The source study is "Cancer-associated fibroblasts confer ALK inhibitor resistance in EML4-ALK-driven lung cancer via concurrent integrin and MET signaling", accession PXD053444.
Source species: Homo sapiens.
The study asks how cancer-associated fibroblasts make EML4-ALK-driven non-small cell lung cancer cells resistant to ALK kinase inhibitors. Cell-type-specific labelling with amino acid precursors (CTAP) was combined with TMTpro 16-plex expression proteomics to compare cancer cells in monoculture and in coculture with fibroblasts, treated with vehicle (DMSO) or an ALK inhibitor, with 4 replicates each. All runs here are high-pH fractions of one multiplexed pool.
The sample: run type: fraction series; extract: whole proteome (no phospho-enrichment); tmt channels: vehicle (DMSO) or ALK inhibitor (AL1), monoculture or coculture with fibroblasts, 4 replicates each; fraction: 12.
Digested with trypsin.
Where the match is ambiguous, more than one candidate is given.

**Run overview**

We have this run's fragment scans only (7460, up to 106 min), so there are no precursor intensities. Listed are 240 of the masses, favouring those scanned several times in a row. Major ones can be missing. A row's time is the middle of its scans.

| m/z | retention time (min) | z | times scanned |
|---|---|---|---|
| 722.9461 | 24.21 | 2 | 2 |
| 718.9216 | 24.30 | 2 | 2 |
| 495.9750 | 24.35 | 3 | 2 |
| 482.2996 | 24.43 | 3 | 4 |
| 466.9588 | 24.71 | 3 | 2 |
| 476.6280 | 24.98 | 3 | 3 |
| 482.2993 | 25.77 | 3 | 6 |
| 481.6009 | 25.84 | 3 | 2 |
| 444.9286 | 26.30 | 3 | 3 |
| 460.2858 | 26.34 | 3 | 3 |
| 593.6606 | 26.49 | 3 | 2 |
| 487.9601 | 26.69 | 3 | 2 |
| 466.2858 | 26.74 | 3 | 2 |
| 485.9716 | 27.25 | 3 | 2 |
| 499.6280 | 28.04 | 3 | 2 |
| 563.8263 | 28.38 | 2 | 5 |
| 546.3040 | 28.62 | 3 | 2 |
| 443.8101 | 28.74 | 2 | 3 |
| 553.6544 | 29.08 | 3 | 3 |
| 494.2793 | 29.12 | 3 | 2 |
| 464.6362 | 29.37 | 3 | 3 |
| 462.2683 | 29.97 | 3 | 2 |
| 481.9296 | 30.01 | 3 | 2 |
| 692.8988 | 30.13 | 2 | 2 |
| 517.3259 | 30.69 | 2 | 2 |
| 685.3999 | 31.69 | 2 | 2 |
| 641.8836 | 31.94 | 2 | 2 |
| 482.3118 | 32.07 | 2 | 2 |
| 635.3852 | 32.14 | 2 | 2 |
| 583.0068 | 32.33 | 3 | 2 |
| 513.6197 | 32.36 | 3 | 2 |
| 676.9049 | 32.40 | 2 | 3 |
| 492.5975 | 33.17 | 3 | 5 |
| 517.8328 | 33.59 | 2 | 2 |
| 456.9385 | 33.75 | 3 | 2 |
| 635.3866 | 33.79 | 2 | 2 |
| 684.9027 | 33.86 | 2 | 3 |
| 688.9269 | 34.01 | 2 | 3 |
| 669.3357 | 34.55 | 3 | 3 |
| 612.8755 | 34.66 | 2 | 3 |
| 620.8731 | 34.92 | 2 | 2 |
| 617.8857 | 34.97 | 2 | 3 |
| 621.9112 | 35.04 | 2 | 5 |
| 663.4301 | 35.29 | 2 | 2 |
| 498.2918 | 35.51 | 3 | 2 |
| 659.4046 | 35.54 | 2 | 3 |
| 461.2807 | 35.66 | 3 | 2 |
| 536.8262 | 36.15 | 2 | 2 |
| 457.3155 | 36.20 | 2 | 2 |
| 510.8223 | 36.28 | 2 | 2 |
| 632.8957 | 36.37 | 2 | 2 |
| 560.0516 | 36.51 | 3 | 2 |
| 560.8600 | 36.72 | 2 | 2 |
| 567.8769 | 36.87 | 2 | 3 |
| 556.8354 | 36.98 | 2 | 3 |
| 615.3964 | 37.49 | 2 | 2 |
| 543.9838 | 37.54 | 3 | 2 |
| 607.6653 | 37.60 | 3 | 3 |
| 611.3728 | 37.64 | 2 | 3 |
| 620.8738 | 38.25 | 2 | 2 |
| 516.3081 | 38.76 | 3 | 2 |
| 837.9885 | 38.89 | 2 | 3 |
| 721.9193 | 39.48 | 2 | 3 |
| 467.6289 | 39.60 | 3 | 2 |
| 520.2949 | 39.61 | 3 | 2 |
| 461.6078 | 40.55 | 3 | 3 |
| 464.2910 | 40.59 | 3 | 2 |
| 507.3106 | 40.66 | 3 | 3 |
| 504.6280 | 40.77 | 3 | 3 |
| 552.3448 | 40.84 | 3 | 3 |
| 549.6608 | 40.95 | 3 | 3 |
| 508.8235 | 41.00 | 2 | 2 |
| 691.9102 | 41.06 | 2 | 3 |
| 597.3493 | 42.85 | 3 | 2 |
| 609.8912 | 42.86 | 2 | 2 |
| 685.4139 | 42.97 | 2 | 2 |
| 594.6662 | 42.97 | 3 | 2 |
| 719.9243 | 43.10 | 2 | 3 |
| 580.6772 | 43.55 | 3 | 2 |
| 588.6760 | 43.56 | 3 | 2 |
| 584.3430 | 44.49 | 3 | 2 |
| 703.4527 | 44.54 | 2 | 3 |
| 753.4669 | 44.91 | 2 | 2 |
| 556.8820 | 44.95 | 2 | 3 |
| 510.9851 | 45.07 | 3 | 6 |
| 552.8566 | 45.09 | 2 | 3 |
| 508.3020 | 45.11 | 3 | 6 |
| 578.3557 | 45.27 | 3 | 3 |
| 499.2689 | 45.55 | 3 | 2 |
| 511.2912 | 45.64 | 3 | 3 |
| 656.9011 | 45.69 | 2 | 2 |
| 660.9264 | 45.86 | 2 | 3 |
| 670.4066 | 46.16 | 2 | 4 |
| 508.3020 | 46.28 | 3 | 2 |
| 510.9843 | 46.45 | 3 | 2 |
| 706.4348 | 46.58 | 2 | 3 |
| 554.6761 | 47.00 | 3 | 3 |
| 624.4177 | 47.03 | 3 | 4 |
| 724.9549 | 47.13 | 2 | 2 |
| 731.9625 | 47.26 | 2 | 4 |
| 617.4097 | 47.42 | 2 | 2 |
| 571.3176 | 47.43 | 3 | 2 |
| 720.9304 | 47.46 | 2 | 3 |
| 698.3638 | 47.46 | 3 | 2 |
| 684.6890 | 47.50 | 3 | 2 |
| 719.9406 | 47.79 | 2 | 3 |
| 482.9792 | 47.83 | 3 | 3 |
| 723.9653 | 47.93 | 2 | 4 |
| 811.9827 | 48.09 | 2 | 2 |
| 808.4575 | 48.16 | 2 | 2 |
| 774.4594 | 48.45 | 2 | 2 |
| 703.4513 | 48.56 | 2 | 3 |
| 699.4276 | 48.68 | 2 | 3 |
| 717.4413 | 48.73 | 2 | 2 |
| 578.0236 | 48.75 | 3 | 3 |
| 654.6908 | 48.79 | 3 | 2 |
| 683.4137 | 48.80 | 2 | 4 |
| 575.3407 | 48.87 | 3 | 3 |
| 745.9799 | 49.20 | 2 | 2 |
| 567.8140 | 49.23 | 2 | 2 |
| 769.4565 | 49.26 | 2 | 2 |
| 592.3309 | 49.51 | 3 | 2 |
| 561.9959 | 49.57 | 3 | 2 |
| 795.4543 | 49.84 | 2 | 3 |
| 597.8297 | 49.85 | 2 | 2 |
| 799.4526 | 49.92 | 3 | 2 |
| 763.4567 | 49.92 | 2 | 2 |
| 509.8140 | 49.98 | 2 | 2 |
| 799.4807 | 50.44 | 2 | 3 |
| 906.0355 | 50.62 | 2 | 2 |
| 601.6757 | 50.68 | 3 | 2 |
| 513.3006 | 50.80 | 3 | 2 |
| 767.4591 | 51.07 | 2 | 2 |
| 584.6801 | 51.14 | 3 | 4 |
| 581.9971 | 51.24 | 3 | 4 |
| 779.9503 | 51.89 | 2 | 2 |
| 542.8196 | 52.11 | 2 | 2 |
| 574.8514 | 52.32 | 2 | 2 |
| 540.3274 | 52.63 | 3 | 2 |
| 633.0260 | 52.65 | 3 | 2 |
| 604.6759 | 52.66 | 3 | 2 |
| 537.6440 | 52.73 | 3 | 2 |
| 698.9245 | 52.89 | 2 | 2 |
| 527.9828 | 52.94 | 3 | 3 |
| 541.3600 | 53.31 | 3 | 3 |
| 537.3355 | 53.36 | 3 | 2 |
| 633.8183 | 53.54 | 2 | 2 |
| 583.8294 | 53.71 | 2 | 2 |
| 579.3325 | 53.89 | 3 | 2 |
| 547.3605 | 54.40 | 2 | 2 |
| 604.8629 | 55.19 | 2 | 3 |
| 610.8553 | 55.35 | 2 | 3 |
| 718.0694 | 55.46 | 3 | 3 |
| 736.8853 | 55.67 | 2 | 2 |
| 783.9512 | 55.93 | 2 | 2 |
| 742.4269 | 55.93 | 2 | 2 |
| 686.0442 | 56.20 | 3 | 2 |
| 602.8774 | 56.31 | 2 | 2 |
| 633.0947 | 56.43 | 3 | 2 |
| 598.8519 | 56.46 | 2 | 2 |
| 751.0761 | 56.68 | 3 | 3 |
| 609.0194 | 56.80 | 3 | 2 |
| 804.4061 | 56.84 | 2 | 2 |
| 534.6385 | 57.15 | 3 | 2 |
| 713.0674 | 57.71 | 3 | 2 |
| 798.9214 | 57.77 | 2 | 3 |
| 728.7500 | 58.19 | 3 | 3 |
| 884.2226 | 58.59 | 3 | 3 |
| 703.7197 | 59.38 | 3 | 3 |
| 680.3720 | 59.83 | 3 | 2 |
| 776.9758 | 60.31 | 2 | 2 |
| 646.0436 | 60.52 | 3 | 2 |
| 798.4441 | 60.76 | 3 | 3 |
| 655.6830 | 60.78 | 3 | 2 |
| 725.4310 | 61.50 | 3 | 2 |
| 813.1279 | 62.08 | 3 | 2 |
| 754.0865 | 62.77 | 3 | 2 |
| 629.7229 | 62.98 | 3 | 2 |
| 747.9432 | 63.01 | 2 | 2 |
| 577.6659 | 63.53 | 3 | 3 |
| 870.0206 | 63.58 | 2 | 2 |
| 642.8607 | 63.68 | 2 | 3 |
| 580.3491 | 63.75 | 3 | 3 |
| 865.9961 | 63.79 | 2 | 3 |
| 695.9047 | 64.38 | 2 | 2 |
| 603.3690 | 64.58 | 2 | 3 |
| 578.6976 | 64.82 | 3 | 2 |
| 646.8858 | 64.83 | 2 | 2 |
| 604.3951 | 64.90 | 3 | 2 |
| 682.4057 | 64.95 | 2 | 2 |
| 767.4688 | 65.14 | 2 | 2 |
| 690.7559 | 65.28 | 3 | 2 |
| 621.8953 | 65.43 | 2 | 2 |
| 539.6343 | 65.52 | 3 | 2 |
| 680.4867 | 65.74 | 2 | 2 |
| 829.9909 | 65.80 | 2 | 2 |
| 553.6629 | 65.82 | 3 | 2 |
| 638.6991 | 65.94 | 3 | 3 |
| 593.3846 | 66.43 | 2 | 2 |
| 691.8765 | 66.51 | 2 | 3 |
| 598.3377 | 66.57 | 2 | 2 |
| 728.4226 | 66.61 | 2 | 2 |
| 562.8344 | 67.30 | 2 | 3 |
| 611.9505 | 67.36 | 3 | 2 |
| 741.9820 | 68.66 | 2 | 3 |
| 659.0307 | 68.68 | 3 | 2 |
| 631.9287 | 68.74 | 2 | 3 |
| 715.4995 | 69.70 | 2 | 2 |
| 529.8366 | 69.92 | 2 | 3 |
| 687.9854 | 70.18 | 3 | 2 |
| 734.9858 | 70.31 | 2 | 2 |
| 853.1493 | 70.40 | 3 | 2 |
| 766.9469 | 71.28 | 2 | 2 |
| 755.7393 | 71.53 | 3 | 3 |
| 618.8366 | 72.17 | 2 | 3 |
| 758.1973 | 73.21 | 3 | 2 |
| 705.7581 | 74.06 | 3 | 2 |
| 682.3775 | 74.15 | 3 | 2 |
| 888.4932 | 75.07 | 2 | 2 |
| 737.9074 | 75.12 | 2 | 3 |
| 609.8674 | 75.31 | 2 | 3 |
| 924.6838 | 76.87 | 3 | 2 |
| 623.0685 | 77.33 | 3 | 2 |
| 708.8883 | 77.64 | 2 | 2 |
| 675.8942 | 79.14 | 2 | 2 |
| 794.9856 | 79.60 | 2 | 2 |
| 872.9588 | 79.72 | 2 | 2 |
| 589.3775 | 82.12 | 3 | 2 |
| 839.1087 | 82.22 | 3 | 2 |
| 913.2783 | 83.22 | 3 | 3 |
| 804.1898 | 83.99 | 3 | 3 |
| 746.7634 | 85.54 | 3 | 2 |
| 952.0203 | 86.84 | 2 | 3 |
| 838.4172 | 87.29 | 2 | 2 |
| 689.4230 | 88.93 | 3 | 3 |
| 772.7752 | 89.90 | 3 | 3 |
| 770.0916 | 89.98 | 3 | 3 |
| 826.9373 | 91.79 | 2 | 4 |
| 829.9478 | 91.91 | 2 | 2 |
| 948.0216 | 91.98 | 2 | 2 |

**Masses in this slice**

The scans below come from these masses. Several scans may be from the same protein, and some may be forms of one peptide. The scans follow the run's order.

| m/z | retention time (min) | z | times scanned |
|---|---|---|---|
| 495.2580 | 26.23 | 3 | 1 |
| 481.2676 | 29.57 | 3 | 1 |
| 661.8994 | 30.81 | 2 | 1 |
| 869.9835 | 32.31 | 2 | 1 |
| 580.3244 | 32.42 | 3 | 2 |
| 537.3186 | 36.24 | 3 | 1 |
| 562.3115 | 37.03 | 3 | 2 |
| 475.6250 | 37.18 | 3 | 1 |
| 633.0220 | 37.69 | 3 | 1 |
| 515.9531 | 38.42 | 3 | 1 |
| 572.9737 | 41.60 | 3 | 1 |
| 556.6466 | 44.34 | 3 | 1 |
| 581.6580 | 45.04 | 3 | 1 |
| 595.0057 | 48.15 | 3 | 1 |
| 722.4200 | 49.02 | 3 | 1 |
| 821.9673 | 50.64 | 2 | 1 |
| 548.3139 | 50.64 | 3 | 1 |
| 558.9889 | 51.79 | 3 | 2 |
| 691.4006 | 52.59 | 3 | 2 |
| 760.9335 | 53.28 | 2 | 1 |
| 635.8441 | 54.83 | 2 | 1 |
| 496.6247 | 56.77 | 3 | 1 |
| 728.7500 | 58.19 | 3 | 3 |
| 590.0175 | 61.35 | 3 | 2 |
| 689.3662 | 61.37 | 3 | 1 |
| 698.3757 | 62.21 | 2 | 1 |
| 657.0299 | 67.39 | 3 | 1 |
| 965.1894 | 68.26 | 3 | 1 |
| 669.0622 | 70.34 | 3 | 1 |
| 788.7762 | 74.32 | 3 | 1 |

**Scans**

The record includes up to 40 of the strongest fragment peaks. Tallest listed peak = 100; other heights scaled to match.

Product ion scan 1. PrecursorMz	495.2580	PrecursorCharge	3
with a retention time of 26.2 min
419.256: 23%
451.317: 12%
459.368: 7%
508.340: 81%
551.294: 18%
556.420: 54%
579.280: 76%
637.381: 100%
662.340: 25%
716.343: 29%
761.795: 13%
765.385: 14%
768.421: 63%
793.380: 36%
Ions assigned:
451.317,y1 +K(tmtpro)
508.340,y2 +G
637.381,y3 +E
768.421,y4 +M
419.256,b1 +(tmtpro)-N
579.280,b2 +C(cam)
716.343,b3 +H
551.294,a2
Interpretation: (tmtpro)-NC(cam)HMEGK(tmtpro)
Confidence in the match: 99%
Source protein: Integrin alpha-1 (ITGA1, P56199)

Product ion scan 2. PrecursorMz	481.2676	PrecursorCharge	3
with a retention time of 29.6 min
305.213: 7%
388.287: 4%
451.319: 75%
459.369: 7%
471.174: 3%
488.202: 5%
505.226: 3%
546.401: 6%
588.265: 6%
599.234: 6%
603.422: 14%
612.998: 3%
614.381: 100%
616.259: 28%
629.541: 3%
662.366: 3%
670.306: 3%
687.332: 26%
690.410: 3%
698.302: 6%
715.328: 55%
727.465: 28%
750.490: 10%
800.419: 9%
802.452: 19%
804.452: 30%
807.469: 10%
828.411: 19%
Ions assigned:
451.319,y1 +K(tmtpro)
614.381,y2 +Y
727.465,y3 +L
488.202,b4
616.259,b5 +Q
715.328,b6 +V
828.411,b7 +L
471.174,b4-NH3
599.234,b5-NH3
698.302,b6-NH3
588.265,a5
687.332,a6
800.419,a7
305.213,intact tag
Interpretation: NGRC(cam)QVLYK(tmtpro)
Confidence in the match: 99%
Source protein: Follistatin (FST, P19883)

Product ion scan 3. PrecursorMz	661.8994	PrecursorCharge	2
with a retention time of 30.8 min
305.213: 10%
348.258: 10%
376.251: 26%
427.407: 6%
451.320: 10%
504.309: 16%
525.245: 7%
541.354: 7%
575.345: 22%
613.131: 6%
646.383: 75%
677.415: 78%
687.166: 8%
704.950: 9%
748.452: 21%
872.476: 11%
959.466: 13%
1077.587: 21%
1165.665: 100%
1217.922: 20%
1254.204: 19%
Ions assigned:
451.320,y1 +K(tmtpro)
677.415,y3 +PE
748.452,y4 +A
376.251,b1 +(tmtpro)-A
504.309,b2 +Q
575.345,b3 +A
646.383,b4 +A
872.476,b6 +PE
348.258,a1
305.213,intact tag
Interpretation: (tmtpro)-AQAAPEK(tmtpro)
Confidence in the match: 98%
Source protein: Neurabin-2 (PPP1R9B, Q96SB3)

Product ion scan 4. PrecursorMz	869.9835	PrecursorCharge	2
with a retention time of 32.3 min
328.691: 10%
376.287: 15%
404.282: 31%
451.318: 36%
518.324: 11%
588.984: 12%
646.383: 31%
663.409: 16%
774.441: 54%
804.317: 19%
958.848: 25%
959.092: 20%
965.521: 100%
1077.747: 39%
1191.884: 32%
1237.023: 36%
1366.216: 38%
Ions assigned:
451.318,y1 +K(tmtpro)
965.521,y6
404.282,b1 +(tmtpro)-V
518.324,b2 +N
646.383,b3 +Q
774.441,b4 +Q
376.287,a1
Interpretation: (tmtpro)-VNQQPNTSDK(tmtpro)
Confidence in the match: 99%
Source protein: Ubiquitin carboxyl-terminal hydrolase 14 (USP14, P54578)

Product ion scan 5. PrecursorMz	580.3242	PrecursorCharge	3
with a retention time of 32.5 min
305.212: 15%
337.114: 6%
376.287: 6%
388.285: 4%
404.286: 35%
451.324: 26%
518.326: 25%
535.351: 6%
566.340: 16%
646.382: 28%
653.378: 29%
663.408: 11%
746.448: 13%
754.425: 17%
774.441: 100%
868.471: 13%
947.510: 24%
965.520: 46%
Same neutral mass as scan 4, in a different charge state and at about the same time. Shared peaks include that scan's b1, b2, b3, b4, y1 and y6.
Ions assigned:
451.324,y1 +K(tmtpro)
566.340,y2 +D
653.378,y3 +S
754.425,y4 +T
868.471,y5 +N
965.520,y6 +P
404.286,b1 +(tmtpro)-V
518.326,b2 +N
646.382,b3 +Q
774.441,b4 +Q
947.510,y6-H2O
376.287,a1
746.448,a4
305.212,intact tag
Interpretation: (tmtpro)-VNQQPNTSDK(tmtpro)
Confidence in the match: 99%
Source protein: Ubiquitin carboxyl-terminal hydrolase 14 (USP14, P54578)

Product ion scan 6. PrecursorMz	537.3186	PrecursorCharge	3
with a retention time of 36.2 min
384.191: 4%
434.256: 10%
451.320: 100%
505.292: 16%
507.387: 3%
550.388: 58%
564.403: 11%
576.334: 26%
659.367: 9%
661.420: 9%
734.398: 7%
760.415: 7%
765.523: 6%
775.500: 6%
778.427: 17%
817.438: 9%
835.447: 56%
Ions assigned:
451.320,y1 +K(tmtpro)
550.388,y2 +V
775.500,y4 +PQ
434.256,b1 +(tmtpro)-E
505.292,b2 +A
576.334,b3 +A
778.427,b5 +TT
835.447,b6 +G
661.420,y3-NH3
659.367,b4-H2O
760.415,b5-H2O
817.438,b6-H2O
Interpretation: (tmtpro)-EAATTGPQVK(tmtpro)
Confidence in the match: 99%
Source protein: Zinc finger CCCH domain-containing protein 18 (ZC3H18, Q86VM9)

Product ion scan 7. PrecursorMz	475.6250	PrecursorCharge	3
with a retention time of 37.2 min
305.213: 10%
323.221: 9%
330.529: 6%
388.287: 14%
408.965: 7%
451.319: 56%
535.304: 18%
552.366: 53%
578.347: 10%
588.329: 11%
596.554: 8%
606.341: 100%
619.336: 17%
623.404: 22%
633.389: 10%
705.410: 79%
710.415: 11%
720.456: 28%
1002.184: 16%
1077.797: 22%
Ions assigned:
451.319,y1 +K(tmtpro)
552.366,y2 +T
623.404,y3 +A
720.456,y4 +P
535.304,b2 +(tmtpro)-ET
606.341,b3 +A
705.410,b4 +V
588.329,b3-H2O
578.347,a3
305.213,intact tag
Interpretation: (tmtpro)-ETAVPATK(tmtpro)
Confidence in the match: 99%
Source protein: Echinoderm microtubule-associated protein-like 1 (EML1, O00423)

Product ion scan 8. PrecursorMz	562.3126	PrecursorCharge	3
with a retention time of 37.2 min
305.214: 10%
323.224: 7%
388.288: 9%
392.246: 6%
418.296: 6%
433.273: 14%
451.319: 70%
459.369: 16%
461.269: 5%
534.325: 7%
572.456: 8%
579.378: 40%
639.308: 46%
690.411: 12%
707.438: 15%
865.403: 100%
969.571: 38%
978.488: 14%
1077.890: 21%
Ions assigned:
451.319,y1 +K(tmtpro)
579.378,y2 +Q
707.438,y3 +Q
392.246,b1 +(tmtpro)-S
639.308,b3 +C(cam)S
865.403,b5 +PE
978.488,b6 +L
690.411,y3-NH3
305.214,intact tag
Interpretation: (tmtpro)-SC(cam)SPELQQK(tmtpro)
Confidence in the match: 99%
Source protein: Carbonyl reductase [NADPH] 1 (CBR1, P16152)

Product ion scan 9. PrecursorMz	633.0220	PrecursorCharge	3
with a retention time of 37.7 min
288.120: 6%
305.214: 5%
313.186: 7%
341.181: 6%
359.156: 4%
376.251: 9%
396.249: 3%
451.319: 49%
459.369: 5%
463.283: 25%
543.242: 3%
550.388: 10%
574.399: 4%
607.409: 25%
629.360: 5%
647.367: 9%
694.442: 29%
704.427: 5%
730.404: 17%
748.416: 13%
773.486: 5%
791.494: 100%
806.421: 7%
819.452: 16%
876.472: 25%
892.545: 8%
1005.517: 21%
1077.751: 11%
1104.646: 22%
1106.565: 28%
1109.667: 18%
Ions assigned:
451.319,y1 +K(tmtpro)
550.388,y2 +V
607.409,y3 +G
694.442,y4 +S
791.494,y5 +P
396.249,y5++
892.545,y6 +T
376.251,b1 +(tmtpro)-A
463.283,b2 +S
647.367,b4 +PS
748.416,b5 +T
819.452,b6 +A
876.472,b7 +G
1005.517,b8 +E
1106.565,b9 +T
773.486,y5-H2O
629.360,b4-H2O
730.404,b5-H2O
288.120,GET internal
341.181,PSGV internal
359.156,TAGE internal
543.242,PSTAGE internal
305.214,intact tag
Interpretation: (tmtpro)-ASPSTAGETPSGVK(tmtpro)
Confidence in the match: 99%
Source protein: Translation initiation factor eIF2B subunit delta (EIF2B4, Q9UI10)

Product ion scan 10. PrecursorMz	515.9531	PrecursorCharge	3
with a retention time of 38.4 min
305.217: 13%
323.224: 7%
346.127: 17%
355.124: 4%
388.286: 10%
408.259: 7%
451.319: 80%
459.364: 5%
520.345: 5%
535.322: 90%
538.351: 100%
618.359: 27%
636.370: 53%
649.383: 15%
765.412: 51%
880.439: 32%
Ions assigned:
451.319,y1 +K(tmtpro)
538.351,y2 +S
535.322,b2 +(tmtpro)-MV
636.370,b3 +T
765.412,b4 +E
880.439,b5 +D
520.345,y2-H2O
649.383,y3-NH3
618.359,b3-H2O
408.259,a1
Interpretation: (tmtpro)-MVTEDQSK(tmtpro)
Confidence in the match: 99%
Source protein: Large ribosomal subunit protein mL39 (MRPL39, Q9NYK5)

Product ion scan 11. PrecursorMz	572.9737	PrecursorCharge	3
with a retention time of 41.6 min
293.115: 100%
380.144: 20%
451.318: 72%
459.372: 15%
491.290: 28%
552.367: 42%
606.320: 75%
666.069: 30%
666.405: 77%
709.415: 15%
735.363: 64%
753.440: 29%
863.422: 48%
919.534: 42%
Ions assigned:
451.318,y1 +K(tmtpro)
552.367,y2 +T
666.405,y3 +N
753.440,y4 +S
491.290,b1 +(tmtpro)-W
606.320,b2 +D
735.363,b3 +E
863.422,b4 +Q
Interpretation: (tmtpro)-WDEQTSNTK(tmtpro)
Confidence in the match: 99%
Source protein: U4/U6 small nuclear ribonucleoprotein Prp3 (PRPF3, O43395)

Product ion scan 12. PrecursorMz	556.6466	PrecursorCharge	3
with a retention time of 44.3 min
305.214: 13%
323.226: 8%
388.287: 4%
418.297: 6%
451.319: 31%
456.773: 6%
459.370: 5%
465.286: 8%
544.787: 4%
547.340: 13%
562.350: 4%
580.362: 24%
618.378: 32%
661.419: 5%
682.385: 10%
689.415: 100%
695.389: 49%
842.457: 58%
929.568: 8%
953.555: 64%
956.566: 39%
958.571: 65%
Ions assigned:
451.319,y1 +K(tmtpro)
580.362,y2 +E
695.389,y3 +D
842.457,y4 +F
418.297,b1 +(tmtpro)-L
547.340,b2 +E
618.378,b3 +A
689.415,b4 +A
544.787,b7++ +HFD
562.350,y2-H2O
661.419,a4
305.214,intact tag
Interpretation: (tmtpro)-LEAAHFDEK(tmtpro)
Confidence in the match: 99%
Source protein: Probable ATP-dependent RNA helicase DDX49 (DDX49, Q9Y6V7)

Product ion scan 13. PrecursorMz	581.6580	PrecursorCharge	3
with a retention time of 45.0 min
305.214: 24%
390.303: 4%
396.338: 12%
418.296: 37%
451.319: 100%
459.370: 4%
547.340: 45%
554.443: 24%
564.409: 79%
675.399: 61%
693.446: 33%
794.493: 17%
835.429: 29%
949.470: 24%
Ions assigned:
451.319,y1 +K(tmtpro)
564.409,y2 +L
693.446,y3 +E
794.493,y4 +T
418.296,b1 +(tmtpro)-L
547.340,b2 +E
675.399,b3 +Q
835.429,b4 +C(cam)
949.470,b5 +N
390.303,a1
305.214,intact tag
Interpretation: (tmtpro)-LEQC(cam)NTELK(tmtpro)
Confidence in the match: 99%
Source protein: Structural maintenance of chromosomes protein 3 (SMC3, Q9UQE7)

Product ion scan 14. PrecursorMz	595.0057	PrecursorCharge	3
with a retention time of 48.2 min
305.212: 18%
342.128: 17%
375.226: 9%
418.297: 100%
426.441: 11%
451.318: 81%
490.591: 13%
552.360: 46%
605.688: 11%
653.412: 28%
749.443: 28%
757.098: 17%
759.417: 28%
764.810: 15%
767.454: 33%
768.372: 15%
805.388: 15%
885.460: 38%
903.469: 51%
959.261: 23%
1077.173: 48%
Ions assigned:
451.318,y1 +K(tmtpro)
552.360,y2 +T
653.412,y3 +T
767.454,y4 +N
418.297,b1 +(tmtpro)-I
759.417,b4 +PED
903.469,b6 +GS
749.443,y4-H2O
375.226,y4-H2O++
885.460,b6-H2O
342.128,PED internal
305.212,intact tag
Interpretation: (tmtpro)-IPEDGSLNTTK(tmtpro)
Confidence in the match: 99%
Source protein: TGF-beta receptor type-2 (TGFBR2, P37173)

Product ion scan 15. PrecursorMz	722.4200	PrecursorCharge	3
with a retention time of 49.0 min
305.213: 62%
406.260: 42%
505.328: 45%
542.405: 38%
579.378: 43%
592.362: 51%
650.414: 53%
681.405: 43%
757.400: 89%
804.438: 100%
Ions assigned:
579.378,y2 +QK(tmtpro)
650.414,y3 +A
681.405,y9++
406.260,b1 +(tmtpro)-T
505.328,b2 +V
592.362,b3 +S
804.438,b5 +PD
305.213,intact tag
Interpretation: (tmtpro)-TVSPDRLELEAAQK(tmtpro)
Confidence in the match: 90%
Source protein: Importin subunit beta-1 (KPNB1, Q14974)

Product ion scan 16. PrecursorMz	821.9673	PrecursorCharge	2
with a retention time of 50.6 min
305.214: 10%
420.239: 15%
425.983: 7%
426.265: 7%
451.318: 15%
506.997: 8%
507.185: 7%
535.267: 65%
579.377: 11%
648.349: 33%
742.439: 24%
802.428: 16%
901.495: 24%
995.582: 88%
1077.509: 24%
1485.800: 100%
Ions assigned:
451.318,y1 +K(tmtpro)
579.377,y2 +Q
742.439,y3 +Y
995.582,y6 +PGV
420.239,b1 +(tmtpro)-D
535.267,b2 +D
648.349,b3 +L
802.428,b5 +PG
901.495,b6 +V
305.214,intact tag
Interpretation: (tmtpro)-DDLPGVYQK(tmtpro)
Confidence in the match: 99%
Source protein: Superkiller complex protein 3 (SKIC3, Q6PGP7)

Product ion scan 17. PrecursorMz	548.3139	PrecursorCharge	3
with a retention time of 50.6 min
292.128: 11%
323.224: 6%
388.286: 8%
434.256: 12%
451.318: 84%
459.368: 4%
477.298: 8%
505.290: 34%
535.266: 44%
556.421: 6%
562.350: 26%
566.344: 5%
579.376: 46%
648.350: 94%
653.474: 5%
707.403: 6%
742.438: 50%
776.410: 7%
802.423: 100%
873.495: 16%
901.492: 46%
The same neutral mass as scan 16, in a different charge state and at about the same time. The peaks in common include that scan's b2, b3, b5, b6, y1, y2 and y3.
Ions assigned:
451.318,y1 +K(tmtpro)
579.376,y2 +Q
742.438,y3 +Y
535.266,b2 +(tmtpro)-DD
648.350,b3 +L
802.423,b5 +PG
901.492,b6 +V
562.350,y2-NH3
873.495,a6
292.128,YQ internal
Interpretation: (tmtpro)-DDLPGVYQK(tmtpro)
Confidence in the match: 99%
Source protein: Superkiller complex protein 3 (SKIC3, Q6PGP7)

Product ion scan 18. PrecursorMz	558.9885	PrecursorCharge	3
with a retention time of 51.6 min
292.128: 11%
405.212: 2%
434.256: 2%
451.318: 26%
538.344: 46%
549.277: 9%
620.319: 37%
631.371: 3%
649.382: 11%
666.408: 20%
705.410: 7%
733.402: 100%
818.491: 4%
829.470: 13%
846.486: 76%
Ions assigned:
451.318,y1 +K(tmtpro)
538.344,y2 +S
666.408,y3 +Q
829.470,y4 +Y
434.256,b1 +(tmtpro)-E
549.277,b2 +D
620.319,b3 +A
733.402,b4 +L
846.486,b5 +L
649.382,y3-NH3
705.410,a4
818.491,a5
292.128,YQ internal
405.212,LYQ internal
Interpretation: (tmtpro)-EDALLYQSK(tmtpro)
Confidence in the match: 99%
Source protein: Emerin (EMD, P50402)

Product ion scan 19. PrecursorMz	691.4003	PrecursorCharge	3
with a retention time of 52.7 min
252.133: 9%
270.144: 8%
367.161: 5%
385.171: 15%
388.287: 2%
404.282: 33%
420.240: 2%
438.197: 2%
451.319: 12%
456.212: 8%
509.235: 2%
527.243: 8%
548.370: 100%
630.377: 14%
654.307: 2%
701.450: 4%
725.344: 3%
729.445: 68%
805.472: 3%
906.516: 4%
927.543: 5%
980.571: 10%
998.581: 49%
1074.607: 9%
Ions assigned:
451.319,y1 +K(tmtpro)
548.370,y2 +P
805.472,y5 +DAA
906.516,y6 +T
1074.607,y8 +PA
404.282,b1 +(tmtpro)-V
630.377,b3 +PE
729.445,b4 +V
927.543,b6 +PT
998.581,b7 +A
980.571,b7-H2O
701.450,a4
252.133,PTA-H2O internal
270.144,PTA internal
385.171,PATD internal
527.243,PATDAA internal
Interpretation: (tmtpro)-VPEVPTAPATDAAPK(tmtpro)
Confidence in the match: 99%
Source protein: Septin-9 (SEPTIN9, Q9UHD8)

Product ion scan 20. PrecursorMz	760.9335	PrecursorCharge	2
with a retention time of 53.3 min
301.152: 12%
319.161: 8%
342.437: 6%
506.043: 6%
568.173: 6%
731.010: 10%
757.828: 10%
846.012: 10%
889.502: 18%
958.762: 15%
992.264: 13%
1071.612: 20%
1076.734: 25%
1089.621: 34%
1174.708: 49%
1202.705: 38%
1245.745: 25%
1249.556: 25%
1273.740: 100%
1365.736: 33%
Ions assigned:
319.161,y3 +AQT
889.502,b5
1089.621,b7 +LS
1202.705,b8 +L
1273.740,b9 +A
301.152,y3-H2O
1071.612,b7-H2O
1174.708,a8
1245.745,a9
Interpretation: (tmtpro)-RGLEELSLAQT
Confidence in the match: 90%
Source protein: H(+)/Cl(-) exchange transporter 7 (CLCN7, P51798)

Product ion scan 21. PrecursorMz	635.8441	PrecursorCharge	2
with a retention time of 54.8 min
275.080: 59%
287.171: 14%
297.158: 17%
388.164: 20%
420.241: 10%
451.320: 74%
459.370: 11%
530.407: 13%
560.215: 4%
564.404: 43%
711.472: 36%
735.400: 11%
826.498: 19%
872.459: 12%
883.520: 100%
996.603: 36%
Ions assigned:
451.320,y1 +K(tmtpro)
564.404,y2 +L
711.472,y3 +F
826.498,y4 +D
883.520,y5 +G
996.603,y6 +I
275.080,b2 +NC(cam)
388.164,b3 +I
560.215,b5 +GD
Interpretation: NC(cam)IGDFLK(tmtpro)
Confidence in the match: 99%
Source protein: Cullin-associated NEDD8-dissociated protein 1 (CAND1, Q86VP6)

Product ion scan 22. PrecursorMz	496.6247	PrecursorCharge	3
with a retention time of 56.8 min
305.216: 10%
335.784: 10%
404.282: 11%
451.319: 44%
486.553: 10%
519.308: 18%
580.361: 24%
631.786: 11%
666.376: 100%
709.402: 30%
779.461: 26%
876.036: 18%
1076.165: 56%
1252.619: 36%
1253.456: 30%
Ions assigned:
451.319,y1 +K(tmtpro)
580.361,y2 +E
709.402,y3 +E
404.282,b1 +(tmtpro)-V
519.308,b2 +D
666.376,b3 +F
779.461,b4 +I
305.216,intact tag
Interpretation: (tmtpro)-VDFIEEK(tmtpro)
Confidence in the match: 99%
Source protein: Large ribosomal subunit protein mL39 (MRPL39, Q9NYK5)

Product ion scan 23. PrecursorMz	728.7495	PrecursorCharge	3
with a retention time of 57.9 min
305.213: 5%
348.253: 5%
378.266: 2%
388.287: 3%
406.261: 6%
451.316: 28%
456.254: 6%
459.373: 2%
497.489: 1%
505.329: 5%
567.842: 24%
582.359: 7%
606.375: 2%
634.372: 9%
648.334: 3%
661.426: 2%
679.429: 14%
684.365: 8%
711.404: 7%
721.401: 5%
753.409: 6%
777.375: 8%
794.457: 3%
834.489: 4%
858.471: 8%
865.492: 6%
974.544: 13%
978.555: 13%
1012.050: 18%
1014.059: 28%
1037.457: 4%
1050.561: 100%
Ions assigned:
451.316,y1 +K(tmtpro)
679.429,y3 +ID
794.457,y4 +D
865.492,y5 +A
567.842,y7++ +IR
406.261,b1 +(tmtpro)-T
505.329,b2 +V
634.372,b3 +E
721.401,b4 +S
834.489,b5 +I
1050.561,b7 +TD
753.409,b11++
378.266,a1
606.375,a3
456.254,DIRA internal
305.213,intact tag
Interpretation: (tmtpro)-TVESITDIRADIDK(tmtpro)
Confidence in the match: 99%
Source protein: Lysosome-associated membrane glycoprotein 1 (LAMP1, P11279)

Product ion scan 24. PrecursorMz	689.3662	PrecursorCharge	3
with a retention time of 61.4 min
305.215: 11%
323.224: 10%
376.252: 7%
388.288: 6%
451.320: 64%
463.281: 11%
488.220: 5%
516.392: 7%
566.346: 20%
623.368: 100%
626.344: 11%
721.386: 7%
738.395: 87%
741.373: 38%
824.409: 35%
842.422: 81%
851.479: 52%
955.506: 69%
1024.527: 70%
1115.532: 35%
Ions assigned:
451.320,y1 +K(tmtpro)
566.346,y2 +D
623.368,y3 +G
738.395,y4 +D
851.479,y5 +L
376.252,b1 +(tmtpro)-A
463.281,b2 +S
626.344,b3 +Y
741.373,b4 +D
842.422,b5 +T
955.506,b6 +L
1115.532,b7 +C(cam)
824.409,b5-H2O
488.220,C(cam)VLD internal
305.215,intact tag
Interpretation: (tmtpro)-ASYDTLC(cam)VLDGDK(tmtpro) selected as M+1
Confidence in the match: 99%
Source protein: Ubiquitin carboxyl-terminal hydrolase 9X (USP9X, Q93008)

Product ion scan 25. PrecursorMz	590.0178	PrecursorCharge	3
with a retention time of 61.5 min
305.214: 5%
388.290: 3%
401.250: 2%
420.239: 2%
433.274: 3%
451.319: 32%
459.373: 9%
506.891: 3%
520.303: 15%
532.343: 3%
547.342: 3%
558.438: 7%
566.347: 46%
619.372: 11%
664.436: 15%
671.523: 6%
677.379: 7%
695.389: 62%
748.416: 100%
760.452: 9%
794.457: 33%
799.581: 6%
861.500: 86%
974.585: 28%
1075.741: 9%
Ions assigned:
451.319,y1 +K(tmtpro)
566.347,y2 +D
695.389,y3 +E
794.457,y4 +V
520.303,b2 +(tmtpro)-NT
619.372,b3 +V
748.416,b4 +E
861.500,b5 +L
974.585,b6 +L
677.379,y3-H2O
305.214,intact tag
Interpretation: (tmtpro)-NTVELLVEDK(tmtpro)
Confidence in the match: 99%
Source protein: Filamin-B (FLNB, O75369)

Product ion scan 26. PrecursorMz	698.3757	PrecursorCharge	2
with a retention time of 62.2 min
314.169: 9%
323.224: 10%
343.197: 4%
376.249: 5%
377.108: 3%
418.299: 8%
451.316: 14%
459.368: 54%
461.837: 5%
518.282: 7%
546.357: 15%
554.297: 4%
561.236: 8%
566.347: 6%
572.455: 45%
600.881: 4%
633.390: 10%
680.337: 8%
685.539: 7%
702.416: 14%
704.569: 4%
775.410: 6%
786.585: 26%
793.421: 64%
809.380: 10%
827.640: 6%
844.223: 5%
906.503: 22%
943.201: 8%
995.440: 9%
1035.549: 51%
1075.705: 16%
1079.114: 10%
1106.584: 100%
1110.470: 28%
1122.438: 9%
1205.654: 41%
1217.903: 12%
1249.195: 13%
Ions assigned:
418.299,b1 +(tmtpro)-L
546.357,b2 +Q
633.390,b3 +S
793.421,b4 +C(cam)
906.503,b5 +L
1035.549,b6 +E
1106.584,b7 +A
1205.654,b8 +V
343.197,y4-H2O
775.410,b4-H2O
Interpretation: (tmtpro)-LQSC(cam)LEAVAT
Confidence in the match: 99%
Source protein: Protein ENL (MLLT1, Q03111)

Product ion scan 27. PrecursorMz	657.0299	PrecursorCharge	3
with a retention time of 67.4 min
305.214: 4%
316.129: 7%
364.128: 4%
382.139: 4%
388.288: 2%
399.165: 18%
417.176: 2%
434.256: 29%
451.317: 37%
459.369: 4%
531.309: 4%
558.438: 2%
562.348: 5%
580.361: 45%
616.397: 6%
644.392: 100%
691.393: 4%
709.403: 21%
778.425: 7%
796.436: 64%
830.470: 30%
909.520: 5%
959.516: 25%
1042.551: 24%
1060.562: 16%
Ions assigned:
451.317,y1 +K(tmtpro)
580.361,y2 +E
709.403,y3 +E
796.436,y4 +S
909.520,y5 +L
434.256,b1 +(tmtpro)-E
531.309,b2 +P
644.392,b3 +I
830.470,b4 +W
959.516,b5 +E
1060.562,b6 +T
562.348,y2-H2O
691.393,y3-H2O
778.425,y4-H2O
1042.551,b6-H2O
616.397,a3
316.129,WE internal
399.165,WET-H2O internal
417.176,WET internal
305.214,intact tag
Interpretation: (tmtpro)-EPIWETLSEEK(tmtpro)
Confidence in the match: 99%
Source protein: Small ribosomal subunit protein uS10m (MRPS10, P82664)

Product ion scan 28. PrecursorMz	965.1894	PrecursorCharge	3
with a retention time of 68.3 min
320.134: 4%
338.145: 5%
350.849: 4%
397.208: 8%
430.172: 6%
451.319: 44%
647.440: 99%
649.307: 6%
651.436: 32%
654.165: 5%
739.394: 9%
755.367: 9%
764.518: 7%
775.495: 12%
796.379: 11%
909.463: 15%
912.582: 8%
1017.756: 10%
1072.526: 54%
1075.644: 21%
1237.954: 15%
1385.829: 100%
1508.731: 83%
Ions assigned:
451.319,y1 +K(tmtpro)
647.440,y3 +PV
775.495,y4 +Q
1385.829,y10
649.307,b3 +(tmtpro)-DND
796.379,b4 +F
909.463,b5 +I
1072.526,b6 +Y
1508.731,b10
320.134,HEA-H2O internal
338.145,HEA internal
397.208,EAVP internal
430.172,YHE internal
Interpretation: (tmtpro)-DNDFIYHEAVPALDTLQPVK(tmtpro)
Confidence in the match: 90%
Source protein: Tyrosine-protein phosphatase non-receptor type 23 (PTPN23, Q9H3S7)

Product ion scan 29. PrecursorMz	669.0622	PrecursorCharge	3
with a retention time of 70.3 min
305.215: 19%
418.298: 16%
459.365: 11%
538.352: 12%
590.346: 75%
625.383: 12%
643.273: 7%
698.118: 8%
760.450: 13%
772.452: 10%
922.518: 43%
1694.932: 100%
Ions assigned:
538.352,y2 +SK(tmtpro)
625.383,y3 +S
772.452,y4 +F
418.298,b1 +(tmtpro)-L
590.346,b3 +GD
760.450,b5 +LG
305.215,intact tag
Interpretation: (tmtpro)-LGDLGLGRFFSSK(tmtpro)
Confidence in the match: 99%
Source protein: Serine/threonine-protein kinase Nek7 (NEK7, Q8TDX7)

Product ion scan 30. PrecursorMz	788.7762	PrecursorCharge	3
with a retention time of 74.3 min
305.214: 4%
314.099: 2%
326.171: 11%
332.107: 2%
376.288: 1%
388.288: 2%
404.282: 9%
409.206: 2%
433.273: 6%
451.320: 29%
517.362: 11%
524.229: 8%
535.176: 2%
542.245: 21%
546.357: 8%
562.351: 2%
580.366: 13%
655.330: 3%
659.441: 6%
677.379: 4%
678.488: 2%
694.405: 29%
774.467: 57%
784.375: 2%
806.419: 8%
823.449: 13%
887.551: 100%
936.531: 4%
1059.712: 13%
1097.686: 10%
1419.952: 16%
Ions assigned:
451.320,y1 +K(tmtpro)
580.366,y2 +E
694.405,y3 +N
823.449,y4 +E
936.531,y5 +L
433.273,b1 +(tmtpro)-Q
546.357,b2 +L
659.441,b3 +L
774.467,b4 +D
887.551,b5 +L
1097.686,b7 +PL
562.351,y2-H2O
677.379,y3-NH3
806.419,y4-NH3
314.099,DTD-H2O internal
326.171,DLP internal
332.107,DTD internal
542.245,PLDTD internal
655.330,PLDTDL internal
305.214,intact tag
Interpretation: (tmtpro)-QLLDLPLDTDLENEK(tmtpro)
Confidence in the match: 99%
Source protein: Centromere/kinetochore protein zw10 homolog (ZW10, O43264)

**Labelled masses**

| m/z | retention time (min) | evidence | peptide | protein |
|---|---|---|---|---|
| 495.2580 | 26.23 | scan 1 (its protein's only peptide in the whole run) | (tmtpro)-NC(cam)HMEGK(tmtpro) | ITGA1 (rests on one peptide) |
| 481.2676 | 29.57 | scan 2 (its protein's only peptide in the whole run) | NGRC(cam)QVLYK(tmtpro) | FST (rests on one peptide) |
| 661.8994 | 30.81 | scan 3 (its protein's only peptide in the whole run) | (tmtpro)-AQAAPEK(tmtpro) | PPP1R9B (rests on one peptide) |
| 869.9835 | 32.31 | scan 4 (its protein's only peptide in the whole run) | (tmtpro)-VNQQPNTSDK(tmtpro) | USP14 (rests on one peptide) |
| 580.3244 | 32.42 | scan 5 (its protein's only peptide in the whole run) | (tmtpro)-VNQQPNTSDK(tmtpro) | USP14 (rests on one peptide) |
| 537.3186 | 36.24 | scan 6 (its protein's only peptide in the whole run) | (tmtpro)-EAATTGPQVK(tmtpro) | ZC3H18 (rests on one peptide) |
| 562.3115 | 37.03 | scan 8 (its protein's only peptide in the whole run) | (tmtpro)-SC(cam)SPELQQK(tmtpro) | CBR1 (rests on one peptide) |
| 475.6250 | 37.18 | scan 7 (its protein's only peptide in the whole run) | (tmtpro)-ETAVPATK(tmtpro) | EML1 (rests on one peptide) |
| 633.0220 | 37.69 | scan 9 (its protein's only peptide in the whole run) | (tmtpro)-ASPSTAGETPSGVK(tmtpro) | EIF2B4 (rests on one peptide) |
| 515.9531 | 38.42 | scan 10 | (tmtpro)-MVTEDQSK(tmtpro) | MRPL39 |
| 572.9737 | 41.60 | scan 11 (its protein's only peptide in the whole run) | (tmtpro)-WDEQTSNTK(tmtpro) | PRPF3 (rests on one peptide) |
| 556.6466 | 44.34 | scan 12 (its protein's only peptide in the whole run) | (tmtpro)-LEAAHFDEK(tmtpro) | DDX49 (rests on one peptide) |
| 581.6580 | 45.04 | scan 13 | (tmtpro)-LEQC(cam)NTELK(tmtpro) | SMC3 |
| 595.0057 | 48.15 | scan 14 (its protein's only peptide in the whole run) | (tmtpro)-IPEDGSLNTTK(tmtpro) | TGFBR2 (rests on one peptide) |
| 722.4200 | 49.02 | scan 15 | (tmtpro)-TVSPDRLELEAAQK(tmtpro) | KPNB1 |
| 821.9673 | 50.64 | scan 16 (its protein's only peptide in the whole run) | (tmtpro)-DDLPGVYQK(tmtpro) | SKIC3 (rests on one peptide) |
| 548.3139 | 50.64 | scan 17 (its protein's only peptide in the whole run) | (tmtpro)-DDLPGVYQK(tmtpro) | SKIC3 (rests on one peptide) |
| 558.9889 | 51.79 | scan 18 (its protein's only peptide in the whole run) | (tmtpro)-EDALLYQSK(tmtpro) | EMD (rests on one peptide) |
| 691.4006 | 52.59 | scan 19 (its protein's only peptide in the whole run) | (tmtpro)-VPEVPTAPATDAAPK(tmtpro) | SEPTIN9 (rests on one peptide) |
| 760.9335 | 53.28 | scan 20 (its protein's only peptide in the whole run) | (tmtpro)-RGLEELSLAQT | CLCN7 (rests on one peptide) |
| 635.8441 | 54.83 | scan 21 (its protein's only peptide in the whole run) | NC(cam)IGDFLK(tmtpro) | CAND1 (rests on one peptide) |
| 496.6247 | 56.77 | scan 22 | (tmtpro)-VDFIEEK(tmtpro) | MRPL39 |
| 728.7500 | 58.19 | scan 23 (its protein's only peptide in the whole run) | (tmtpro)-TVESITDIRADIDK(tmtpro) | LAMP1 (rests on one peptide) |
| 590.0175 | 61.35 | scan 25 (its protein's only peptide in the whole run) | (tmtpro)-NTVELLVEDK(tmtpro) | FLNB (rests on one peptide) |
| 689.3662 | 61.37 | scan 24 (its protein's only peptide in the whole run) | (tmtpro)-ASYDTLC(cam)VLDGDK(tmtpro) selected as M+1 | USP9X (rests on one peptide) |
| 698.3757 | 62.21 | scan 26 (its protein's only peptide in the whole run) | (tmtpro)-LQSC(cam)LEAVAT | MLLT1 (rests on one peptide) |
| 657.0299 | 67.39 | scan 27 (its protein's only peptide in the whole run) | (tmtpro)-EPIWETLSEEK(tmtpro) | MRPS10 (rests on one peptide) |
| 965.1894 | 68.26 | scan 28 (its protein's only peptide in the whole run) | (tmtpro)-DNDFIYHEAVPALDTLQPVK(tmtpro) | PTPN23 (rests on one peptide) |
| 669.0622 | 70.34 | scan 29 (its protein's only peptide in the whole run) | (tmtpro)-LGDLGLGRFFSSK(tmtpro) | NEK7 (rests on one peptide) |
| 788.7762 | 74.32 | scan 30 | (tmtpro)-QLLDLPLDTDLENEK(tmtpro) | ZW10 |

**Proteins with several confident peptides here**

- Scans 10 and 22: 2 peptides of Large ribosomal subunit protein mL39 (MRPL39, Q9NYK5). These scans cover residues 237-243 and 323-330 of its 338 residues.